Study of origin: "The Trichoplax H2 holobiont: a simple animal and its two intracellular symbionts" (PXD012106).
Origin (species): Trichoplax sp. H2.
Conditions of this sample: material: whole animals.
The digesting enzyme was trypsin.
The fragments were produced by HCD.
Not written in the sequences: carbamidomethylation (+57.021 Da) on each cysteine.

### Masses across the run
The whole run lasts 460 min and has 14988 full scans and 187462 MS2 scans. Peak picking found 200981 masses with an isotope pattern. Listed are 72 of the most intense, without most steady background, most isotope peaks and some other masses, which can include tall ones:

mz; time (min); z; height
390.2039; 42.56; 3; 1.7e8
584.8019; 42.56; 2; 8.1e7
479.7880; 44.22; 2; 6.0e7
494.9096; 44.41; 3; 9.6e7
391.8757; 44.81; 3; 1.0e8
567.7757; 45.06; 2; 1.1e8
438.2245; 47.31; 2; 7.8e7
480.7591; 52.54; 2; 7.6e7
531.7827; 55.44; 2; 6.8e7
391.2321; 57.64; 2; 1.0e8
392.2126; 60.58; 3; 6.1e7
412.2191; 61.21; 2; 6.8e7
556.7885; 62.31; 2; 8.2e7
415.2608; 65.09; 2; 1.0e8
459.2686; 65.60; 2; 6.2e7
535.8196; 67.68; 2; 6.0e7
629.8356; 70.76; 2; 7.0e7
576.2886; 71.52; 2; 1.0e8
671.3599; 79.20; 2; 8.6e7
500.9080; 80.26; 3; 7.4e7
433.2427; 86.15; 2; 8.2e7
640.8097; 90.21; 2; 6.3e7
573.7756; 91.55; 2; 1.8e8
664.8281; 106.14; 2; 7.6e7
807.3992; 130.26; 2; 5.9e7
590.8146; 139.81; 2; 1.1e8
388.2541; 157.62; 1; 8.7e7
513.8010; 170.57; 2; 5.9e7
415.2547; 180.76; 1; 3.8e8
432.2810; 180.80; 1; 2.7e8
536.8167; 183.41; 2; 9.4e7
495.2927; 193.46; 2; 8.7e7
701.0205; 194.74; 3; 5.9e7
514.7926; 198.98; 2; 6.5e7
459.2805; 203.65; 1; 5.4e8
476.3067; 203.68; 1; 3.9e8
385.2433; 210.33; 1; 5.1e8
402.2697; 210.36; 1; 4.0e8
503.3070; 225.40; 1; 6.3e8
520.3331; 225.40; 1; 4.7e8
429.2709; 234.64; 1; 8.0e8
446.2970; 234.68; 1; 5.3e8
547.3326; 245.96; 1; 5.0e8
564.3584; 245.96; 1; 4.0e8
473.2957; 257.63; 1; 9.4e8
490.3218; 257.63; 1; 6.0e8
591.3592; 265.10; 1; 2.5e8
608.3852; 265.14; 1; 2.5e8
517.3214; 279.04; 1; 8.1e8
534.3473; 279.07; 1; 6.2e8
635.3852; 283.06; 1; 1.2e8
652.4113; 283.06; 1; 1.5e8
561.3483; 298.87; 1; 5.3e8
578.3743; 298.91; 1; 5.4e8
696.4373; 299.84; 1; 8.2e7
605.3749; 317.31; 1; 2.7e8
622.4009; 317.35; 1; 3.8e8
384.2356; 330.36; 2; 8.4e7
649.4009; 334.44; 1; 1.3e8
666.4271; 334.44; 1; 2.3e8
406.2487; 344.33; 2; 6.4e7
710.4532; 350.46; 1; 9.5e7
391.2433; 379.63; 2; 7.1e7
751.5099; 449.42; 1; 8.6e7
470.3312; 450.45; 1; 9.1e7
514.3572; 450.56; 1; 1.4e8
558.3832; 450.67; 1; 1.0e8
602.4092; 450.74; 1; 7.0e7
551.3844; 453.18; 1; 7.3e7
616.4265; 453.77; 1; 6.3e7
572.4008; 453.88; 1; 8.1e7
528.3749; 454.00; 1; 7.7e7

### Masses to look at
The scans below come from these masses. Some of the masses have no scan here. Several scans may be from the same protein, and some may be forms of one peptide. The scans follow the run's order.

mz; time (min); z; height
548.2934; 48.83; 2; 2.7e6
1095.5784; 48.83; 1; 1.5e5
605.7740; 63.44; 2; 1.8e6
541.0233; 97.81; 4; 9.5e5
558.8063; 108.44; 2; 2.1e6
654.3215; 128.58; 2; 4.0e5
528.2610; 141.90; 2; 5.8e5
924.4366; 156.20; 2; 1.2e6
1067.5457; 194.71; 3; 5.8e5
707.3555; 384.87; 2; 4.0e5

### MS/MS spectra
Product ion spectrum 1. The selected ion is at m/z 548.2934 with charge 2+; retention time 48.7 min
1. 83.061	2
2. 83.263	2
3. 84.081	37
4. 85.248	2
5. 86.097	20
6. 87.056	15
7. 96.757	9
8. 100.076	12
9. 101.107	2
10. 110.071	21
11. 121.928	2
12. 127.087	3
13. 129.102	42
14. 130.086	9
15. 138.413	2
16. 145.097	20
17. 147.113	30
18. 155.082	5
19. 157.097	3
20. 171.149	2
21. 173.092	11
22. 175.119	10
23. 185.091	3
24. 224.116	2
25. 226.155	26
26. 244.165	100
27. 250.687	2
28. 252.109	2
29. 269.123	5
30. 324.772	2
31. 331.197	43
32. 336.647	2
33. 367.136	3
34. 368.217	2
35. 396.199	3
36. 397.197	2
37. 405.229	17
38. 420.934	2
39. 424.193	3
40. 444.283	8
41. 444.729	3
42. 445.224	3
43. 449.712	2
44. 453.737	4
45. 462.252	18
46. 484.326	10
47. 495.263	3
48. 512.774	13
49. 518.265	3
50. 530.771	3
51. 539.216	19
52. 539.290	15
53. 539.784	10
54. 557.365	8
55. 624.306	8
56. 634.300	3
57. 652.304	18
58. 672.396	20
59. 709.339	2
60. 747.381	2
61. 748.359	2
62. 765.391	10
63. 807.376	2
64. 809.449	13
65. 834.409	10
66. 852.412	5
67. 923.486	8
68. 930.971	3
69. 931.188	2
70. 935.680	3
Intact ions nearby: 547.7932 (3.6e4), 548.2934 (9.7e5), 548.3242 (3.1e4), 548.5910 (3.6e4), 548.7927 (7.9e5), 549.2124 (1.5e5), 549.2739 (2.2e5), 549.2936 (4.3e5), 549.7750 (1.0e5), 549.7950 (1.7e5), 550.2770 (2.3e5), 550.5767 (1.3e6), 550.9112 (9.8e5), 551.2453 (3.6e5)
Hits:
1) ATNHDIISPK - 99%
Source protein: ENTH domain-containing protein (TRIADDRAFT_25611, B3RYD3, Trichoplax adhaerens)
Peak annotations: 84.081 immonium K-NH3; 86.097 immonium L/I; 87.056 immonium N; 101.107 immonium K; 110.071 immonium H; 129.102 y1-H2O; 130.086 y1-NH3; 145.097 a2; 147.113 y1; 155.082 b2-H2O; 157.097 internal SP-CO; 173.092 b2; 185.091 internal SP; 224.116 internal NH-CO; 226.155 y2-H2O; 244.165 y2; 252.109 internal NH; 269.123 b3-H2O; 331.197 y3; 367.136 internal NHD; 396.199 a4; 405.229 y7^2; 424.193 b4; 444.283 y4; 453.737 y8-NH3^2; 462.252 y8^2; 512.774 y9^2; 539.216 b5; 539.290 prec-H2O^2; 539.784 prec-NH3^2; 557.365 y5; 624.306 a6; 634.300 b6-H2O; 652.304 b6; 672.396 y6; 747.381 b7-H2O; 748.359 b7-NH3; 765.391 b7; 809.449 y7; 834.409 b8-H2O; 852.412 b8; 923.486 y8

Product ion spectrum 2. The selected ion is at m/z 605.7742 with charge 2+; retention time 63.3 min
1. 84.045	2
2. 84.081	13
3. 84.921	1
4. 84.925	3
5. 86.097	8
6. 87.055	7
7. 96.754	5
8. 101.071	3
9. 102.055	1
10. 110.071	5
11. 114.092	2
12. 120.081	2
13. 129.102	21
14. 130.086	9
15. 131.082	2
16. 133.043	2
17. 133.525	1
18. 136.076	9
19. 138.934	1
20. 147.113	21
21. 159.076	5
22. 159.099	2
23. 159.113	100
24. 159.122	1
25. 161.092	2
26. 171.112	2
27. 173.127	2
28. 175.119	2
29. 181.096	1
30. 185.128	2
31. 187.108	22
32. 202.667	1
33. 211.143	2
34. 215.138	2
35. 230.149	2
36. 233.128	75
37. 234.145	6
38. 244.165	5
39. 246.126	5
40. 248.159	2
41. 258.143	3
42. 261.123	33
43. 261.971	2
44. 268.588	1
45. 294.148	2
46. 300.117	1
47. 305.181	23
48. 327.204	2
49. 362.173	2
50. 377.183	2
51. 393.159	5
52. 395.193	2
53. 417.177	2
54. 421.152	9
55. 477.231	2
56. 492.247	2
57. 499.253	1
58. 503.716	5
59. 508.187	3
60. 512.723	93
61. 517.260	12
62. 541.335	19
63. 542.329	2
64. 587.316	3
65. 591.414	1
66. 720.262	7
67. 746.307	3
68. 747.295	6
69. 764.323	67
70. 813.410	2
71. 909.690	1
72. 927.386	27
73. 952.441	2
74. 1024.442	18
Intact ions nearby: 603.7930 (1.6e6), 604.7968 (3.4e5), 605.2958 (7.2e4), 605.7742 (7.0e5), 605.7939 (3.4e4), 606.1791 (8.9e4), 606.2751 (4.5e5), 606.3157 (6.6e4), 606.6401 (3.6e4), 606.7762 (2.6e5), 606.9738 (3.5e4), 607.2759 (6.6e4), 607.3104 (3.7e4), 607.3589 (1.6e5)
Hits:
1) SVPYCSPDGTK - 99%
Source protein: FZ domain-containing protein (TRIADDRAFT_58365, B3S1W7, Trichoplax adhaerens)
Peak annotations: 84.081 immonium K-NH3; 129.102 y1-H2O; 130.086 y1-NH3; 131.082 internal GT-CO; 133.043 immonium C(cam); 136.076 immonium Y; 147.113 y1; 159.076 internal GT; 159.113 a2; 187.108 b2; 230.149 y2-H2O; 233.128 internal PY-CO; 248.159 y2; 261.123 internal PY; 300.117 internal SPD; 305.181 y3; 421.152 internal PYC; 499.253 y5-H2O; 503.716 y9-H2O^2; 508.187 internal PYCS; 512.723 y9^2; 517.260 y5; 720.262 internal PYCSPD; 746.307 y7-H2O; 747.295 y7-NH3; 764.323 y7; 927.386 y8; 1024.442 y9

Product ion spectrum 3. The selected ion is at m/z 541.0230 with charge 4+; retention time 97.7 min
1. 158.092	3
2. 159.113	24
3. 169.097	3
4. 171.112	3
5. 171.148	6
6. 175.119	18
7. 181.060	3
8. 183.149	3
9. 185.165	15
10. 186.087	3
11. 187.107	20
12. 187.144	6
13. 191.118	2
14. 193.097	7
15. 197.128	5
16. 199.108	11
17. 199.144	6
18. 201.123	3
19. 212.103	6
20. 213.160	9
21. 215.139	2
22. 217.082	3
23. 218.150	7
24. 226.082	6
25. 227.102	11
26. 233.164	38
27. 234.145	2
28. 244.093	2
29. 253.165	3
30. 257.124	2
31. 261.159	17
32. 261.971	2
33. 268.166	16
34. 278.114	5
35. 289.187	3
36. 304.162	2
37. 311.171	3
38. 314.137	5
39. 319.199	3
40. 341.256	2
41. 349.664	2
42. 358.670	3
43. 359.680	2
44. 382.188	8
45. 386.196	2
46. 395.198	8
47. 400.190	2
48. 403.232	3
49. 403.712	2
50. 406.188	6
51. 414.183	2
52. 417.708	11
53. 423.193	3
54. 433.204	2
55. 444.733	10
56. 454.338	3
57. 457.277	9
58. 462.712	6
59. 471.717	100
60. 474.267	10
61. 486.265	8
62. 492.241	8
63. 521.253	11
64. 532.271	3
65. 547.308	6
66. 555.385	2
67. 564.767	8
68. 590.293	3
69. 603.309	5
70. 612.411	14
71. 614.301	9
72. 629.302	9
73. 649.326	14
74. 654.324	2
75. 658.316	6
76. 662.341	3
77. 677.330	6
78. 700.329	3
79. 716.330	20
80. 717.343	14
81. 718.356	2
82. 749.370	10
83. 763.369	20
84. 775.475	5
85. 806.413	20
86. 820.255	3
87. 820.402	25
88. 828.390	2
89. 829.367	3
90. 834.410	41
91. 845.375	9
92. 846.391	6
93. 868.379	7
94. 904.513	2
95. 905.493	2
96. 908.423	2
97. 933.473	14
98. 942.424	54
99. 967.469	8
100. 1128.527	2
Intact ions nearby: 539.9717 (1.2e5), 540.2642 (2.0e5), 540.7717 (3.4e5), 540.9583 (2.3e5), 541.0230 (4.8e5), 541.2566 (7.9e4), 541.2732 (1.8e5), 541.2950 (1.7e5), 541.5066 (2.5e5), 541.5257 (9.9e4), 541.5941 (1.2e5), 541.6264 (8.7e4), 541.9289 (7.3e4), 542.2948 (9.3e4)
Hits: unassigned

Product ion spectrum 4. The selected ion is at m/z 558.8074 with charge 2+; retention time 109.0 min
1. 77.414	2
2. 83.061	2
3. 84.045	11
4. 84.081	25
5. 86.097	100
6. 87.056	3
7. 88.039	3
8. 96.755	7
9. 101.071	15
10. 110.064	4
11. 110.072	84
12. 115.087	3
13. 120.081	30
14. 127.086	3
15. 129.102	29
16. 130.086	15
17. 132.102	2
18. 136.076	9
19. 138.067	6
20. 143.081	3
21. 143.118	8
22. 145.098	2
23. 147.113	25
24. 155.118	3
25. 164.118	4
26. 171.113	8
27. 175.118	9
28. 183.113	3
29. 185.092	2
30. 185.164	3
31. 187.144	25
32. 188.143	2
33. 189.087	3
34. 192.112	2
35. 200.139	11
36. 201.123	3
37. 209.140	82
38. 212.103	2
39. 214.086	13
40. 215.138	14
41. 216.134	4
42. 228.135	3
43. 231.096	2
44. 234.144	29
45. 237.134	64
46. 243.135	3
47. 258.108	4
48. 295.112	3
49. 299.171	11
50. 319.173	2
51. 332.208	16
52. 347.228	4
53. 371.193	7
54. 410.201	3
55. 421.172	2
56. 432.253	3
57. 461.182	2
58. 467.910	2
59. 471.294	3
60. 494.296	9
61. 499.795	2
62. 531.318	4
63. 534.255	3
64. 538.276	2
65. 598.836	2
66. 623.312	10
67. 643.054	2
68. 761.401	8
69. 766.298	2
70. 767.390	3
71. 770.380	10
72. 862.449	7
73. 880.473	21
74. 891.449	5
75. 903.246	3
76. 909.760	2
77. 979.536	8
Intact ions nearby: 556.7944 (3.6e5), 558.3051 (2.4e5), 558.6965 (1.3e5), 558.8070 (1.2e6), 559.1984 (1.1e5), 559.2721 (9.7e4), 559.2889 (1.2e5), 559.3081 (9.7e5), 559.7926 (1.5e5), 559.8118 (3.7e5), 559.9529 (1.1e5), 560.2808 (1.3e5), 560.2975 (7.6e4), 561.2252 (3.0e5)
Hits:
1) HVLTGDFISK - 99%
Source protein: ENTH domain-containing protein (TRIADDRAFT_25611, B3RYD3, Trichoplax adhaerens)
Peak annotations: 84.081 immonium K-NH3; 86.097 immonium L/I; 88.039 immonium D; 110.072 immonium H; 120.081 immonium F; 129.102 y1-H2O; 130.086 y1-NH3; 147.113 y1; 183.113 internal IS-H2O; 187.144 internal LT-CO; 201.123 internal IS; 209.140 a2; 215.138 internal LT; 216.134 y2-H2O; 234.144 y2; 237.134 b2; 332.208 b3-H2O; 347.228 y3; 421.172 internal TGDF; 494.296 y4; 623.312 b6; 767.390 y7; 770.380 b7; 880.473 y8; 979.536 y9

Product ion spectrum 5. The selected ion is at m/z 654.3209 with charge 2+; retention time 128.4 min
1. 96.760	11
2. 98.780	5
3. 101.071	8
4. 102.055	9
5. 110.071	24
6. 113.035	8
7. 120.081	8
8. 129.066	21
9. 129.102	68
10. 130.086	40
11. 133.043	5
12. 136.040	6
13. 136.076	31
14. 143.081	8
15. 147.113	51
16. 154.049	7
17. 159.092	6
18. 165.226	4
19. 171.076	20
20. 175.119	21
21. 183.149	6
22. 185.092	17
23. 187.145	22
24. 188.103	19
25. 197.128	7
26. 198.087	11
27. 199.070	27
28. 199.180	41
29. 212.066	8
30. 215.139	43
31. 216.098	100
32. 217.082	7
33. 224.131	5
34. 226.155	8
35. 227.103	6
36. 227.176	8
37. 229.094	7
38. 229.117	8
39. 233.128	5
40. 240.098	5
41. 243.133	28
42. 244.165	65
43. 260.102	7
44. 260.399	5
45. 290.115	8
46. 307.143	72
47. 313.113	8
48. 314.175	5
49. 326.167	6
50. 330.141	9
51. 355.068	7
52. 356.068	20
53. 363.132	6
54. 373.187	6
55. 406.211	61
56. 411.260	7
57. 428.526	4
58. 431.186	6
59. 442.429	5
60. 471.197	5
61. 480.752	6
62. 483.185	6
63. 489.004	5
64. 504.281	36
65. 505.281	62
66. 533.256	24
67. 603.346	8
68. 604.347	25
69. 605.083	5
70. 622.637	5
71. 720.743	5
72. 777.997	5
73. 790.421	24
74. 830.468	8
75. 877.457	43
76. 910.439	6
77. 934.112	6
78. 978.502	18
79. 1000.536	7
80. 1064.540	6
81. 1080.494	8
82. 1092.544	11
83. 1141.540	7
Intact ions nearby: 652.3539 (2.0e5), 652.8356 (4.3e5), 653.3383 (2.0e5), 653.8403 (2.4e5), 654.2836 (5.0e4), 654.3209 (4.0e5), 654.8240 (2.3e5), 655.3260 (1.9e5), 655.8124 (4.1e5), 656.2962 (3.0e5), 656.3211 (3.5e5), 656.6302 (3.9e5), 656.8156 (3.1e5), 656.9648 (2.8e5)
Hits:
1) TNNTSWVVVCK - 90%
Source protein: ENTH domain-containing protein (TRIADDRAFT_25611, B3RYD3, Trichoplax adhaerens)
Peak annotations: 129.102 y1-H2O; 130.086 y1-NH3; 133.043 immonium C(cam); 147.113 y1; 159.092 immonium W; 188.103 a2; 198.087 b2-H2O; 199.070 b2-NH3; 216.098 b2; 229.094 internal NN; 290.115 y2-NH3; 307.143 y2; 313.113 b3-NH3; 330.141 b3; 373.187 internal SWV; 406.211 y3; 431.186 b4; 480.752 y8-H2O^2; 505.281 y4; 604.347 y5; 790.421 y6; 877.457 y7; 978.502 y8; 1092.544 y9

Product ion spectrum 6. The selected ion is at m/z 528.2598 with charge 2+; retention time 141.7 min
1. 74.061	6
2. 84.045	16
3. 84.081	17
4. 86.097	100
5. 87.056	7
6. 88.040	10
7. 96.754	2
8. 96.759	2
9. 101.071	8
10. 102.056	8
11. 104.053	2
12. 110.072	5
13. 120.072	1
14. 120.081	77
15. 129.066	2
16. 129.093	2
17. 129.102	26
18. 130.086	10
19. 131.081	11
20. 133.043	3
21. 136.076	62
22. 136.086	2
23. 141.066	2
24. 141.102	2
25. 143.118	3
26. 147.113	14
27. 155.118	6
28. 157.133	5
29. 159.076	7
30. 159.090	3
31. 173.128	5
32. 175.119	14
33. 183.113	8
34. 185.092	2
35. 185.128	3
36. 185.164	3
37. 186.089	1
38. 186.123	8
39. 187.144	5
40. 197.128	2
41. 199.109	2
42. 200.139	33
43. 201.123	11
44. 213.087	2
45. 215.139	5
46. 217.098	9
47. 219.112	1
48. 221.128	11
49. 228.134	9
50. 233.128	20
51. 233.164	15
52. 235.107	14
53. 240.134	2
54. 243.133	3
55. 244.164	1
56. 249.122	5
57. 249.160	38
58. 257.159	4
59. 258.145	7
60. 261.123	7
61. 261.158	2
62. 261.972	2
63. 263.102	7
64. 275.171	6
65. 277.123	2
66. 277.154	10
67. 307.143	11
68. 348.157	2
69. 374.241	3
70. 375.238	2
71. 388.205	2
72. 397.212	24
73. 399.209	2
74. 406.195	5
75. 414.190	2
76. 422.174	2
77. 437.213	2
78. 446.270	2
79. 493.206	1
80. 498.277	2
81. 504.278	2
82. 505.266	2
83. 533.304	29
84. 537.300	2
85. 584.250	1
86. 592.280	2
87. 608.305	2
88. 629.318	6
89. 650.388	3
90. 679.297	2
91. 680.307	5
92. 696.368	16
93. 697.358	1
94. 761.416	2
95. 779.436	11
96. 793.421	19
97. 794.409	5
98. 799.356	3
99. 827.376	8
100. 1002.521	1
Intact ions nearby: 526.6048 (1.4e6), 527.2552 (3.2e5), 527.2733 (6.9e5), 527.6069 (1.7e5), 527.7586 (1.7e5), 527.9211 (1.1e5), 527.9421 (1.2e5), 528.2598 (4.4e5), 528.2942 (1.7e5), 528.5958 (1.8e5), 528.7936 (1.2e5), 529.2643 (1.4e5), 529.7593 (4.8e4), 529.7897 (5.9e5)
Hits:
1) FDPYSASLR - 99%
Source protein: GST N-terminal domain-containing protein (TRIADDRAFT_33986, B3SDJ7, Trichoplax adhaerens)
Peak annotations: 86.097 immonium L/I; 88.040 immonium D; 120.081 immonium F; 131.081 internal SA-CO; 136.076 immonium Y; 141.066 internal SA-H2O; 159.076 internal SA; 173.128 internal SL-CO; 175.119 y1; 183.113 internal SL-H2O; 185.092 internal DP-CO; 201.123 internal SL; 213.087 internal DP; 233.128 internal PY-CO; 235.107 a2; 261.123 internal PY; 263.102 b2; 348.157 internal PYS; 375.238 y3; 388.205 y7-H2O^2; 397.212 y7^2; 446.270 y4; 533.304 y5; 696.368 y6; 793.421 y7

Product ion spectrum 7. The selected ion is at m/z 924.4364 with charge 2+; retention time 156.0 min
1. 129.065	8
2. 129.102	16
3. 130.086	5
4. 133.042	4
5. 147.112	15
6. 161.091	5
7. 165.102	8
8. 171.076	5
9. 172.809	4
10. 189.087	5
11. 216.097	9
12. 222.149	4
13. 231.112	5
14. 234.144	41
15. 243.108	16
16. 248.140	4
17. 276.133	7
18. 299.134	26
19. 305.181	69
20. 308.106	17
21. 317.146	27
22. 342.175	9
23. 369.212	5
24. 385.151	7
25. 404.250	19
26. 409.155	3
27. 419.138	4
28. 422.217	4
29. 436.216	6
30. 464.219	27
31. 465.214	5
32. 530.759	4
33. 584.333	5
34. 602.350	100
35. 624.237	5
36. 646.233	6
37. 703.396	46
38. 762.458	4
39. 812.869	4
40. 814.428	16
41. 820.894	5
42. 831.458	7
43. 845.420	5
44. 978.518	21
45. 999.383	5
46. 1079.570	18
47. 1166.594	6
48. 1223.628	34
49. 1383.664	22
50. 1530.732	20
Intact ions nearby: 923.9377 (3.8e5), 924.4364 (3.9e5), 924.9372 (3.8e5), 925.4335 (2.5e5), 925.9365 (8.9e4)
Hits:
1) TSQFCGSTFQTPTVASK picked at isotope +1 - 99%
Source protein: FZ domain-containing protein (TRIADDRAFT_58365, B3S1W7, Trichoplax adhaerens)
Peak annotations: 129.102 y1-H2O; 130.086 y1-NH3; 133.042 immonium C(cam); 147.112 y1; 161.091 a2; 171.076 b2-H2O; 189.087 b2; 216.097 internal SQ; 234.144 y2; 248.140 internal QF-CO; 276.133 internal QF; 299.134 b3-H2O; 305.181 y3; 308.106 internal FC; 317.146 b3; 369.212 internal PTVA; 404.250 y4; 436.216 a4; 464.219 b4; 584.333 y6-H2O; 602.350 y6; 624.237 b5; 703.396 y7; 814.428 y8-NH3; 820.894 y15-H2O^2; 831.458 y8; 978.518 y9; 999.383 b9-NH3; 1079.570 y10; 1166.594 y11; 1223.628 y12; 1383.664 y13; 1530.732 y14

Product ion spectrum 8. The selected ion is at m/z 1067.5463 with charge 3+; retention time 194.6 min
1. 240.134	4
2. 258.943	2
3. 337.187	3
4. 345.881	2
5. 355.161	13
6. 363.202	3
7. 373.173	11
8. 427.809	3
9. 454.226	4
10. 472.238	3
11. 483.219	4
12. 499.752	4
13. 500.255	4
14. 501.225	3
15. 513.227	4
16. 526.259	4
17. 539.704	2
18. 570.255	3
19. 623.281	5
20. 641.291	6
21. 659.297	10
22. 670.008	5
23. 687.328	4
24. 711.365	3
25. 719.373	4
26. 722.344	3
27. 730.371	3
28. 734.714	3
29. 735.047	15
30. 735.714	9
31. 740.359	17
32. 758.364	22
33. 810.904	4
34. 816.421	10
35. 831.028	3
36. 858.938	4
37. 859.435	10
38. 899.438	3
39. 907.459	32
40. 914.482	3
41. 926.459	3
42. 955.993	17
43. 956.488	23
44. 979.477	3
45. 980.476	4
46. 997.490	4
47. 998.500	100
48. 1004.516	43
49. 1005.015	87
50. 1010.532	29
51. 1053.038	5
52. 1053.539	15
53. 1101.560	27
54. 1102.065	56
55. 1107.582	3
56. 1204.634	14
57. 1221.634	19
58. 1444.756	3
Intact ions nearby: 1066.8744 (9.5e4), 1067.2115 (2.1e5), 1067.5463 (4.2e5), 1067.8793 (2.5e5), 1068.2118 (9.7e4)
Hits: no confident match

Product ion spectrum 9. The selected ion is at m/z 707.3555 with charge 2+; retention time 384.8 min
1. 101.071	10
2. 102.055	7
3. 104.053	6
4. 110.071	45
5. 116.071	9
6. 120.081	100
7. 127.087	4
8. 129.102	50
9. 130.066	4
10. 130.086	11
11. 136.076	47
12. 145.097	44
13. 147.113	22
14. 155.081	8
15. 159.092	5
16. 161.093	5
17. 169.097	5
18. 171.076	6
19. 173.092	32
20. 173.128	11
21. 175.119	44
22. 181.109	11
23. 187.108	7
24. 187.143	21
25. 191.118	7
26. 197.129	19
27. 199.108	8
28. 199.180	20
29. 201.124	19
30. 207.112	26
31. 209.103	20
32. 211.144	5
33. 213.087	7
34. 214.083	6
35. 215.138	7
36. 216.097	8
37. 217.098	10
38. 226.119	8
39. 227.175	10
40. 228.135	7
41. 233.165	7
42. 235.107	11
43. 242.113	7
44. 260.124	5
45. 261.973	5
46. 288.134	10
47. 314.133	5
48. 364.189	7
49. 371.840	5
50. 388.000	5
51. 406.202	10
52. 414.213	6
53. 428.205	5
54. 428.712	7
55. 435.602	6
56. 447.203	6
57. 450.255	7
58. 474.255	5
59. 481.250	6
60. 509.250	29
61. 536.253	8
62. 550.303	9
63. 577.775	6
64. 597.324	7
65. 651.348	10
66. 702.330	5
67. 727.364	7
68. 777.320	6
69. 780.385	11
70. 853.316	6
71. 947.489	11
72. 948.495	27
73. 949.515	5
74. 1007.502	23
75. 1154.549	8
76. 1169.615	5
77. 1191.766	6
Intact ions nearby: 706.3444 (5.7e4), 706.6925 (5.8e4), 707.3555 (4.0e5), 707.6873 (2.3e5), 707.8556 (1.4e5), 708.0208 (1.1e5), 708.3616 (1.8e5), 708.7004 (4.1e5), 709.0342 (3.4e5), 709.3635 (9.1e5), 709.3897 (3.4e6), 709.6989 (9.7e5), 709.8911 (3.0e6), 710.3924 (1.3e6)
Hits:
1) TASFNLETFLDR - 99%
Source protein: ENTH domain-containing protein (TRIADDRAFT_25611, B3RYD3, Trichoplax adhaerens)
Peak annotations: 102.055 immonium E; 120.081 immonium F; 145.097 a2; 155.081 b2-H2O; 173.092 b2; 175.119 y1; 242.113 b3-H2O; 260.124 b3; 550.303 y4; 651.348 y5; 780.385 y6; 1007.502 y8

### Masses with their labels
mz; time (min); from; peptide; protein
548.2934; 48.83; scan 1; ATNHDIISPK; ENTH domain-containing protein (B3RYD3)
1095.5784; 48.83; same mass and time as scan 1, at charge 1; ATNHDIISPK; ENTH domain-containing protein (B3RYD3)
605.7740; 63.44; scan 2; SVPYCSPDGTK; FZ domain-containing protein (B3S1W7)
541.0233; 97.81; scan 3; unknown; -
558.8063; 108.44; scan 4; HVLTGDFISK; ENTH domain-containing protein (B3RYD3)
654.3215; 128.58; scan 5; TNNTSWVVVCK; ENTH domain-containing protein (B3RYD3)
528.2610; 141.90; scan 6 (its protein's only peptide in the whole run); FDPYSASLR; GST N-terminal domain-containing protein (B3SDJ7) (rests on one peptide)
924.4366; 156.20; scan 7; TSQFCGSTFQTPTVASK picked at isotope +1; FZ domain-containing protein (B3S1W7)
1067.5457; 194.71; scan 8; unknown; -
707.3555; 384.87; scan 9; TASFNLETFLDR; ENTH domain-containing protein (B3RYD3)

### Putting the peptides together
- Scans 1, 4, 5 and 9: 4 peptides of ENTH domain-containing protein (TRIADDRAFT_25611, B3RYD3, Trichoplax adhaerens). These scans cover residues 12-21, 26-35, 64-74 and 98-109 of its 308 residues.
- Scans 2 and 7: 2 peptides of FZ domain-containing protein (TRIADDRAFT_58365, B3S1W7, Trichoplax adhaerens). These scans cover residues 19-35 and 197-207 of its 286 residues.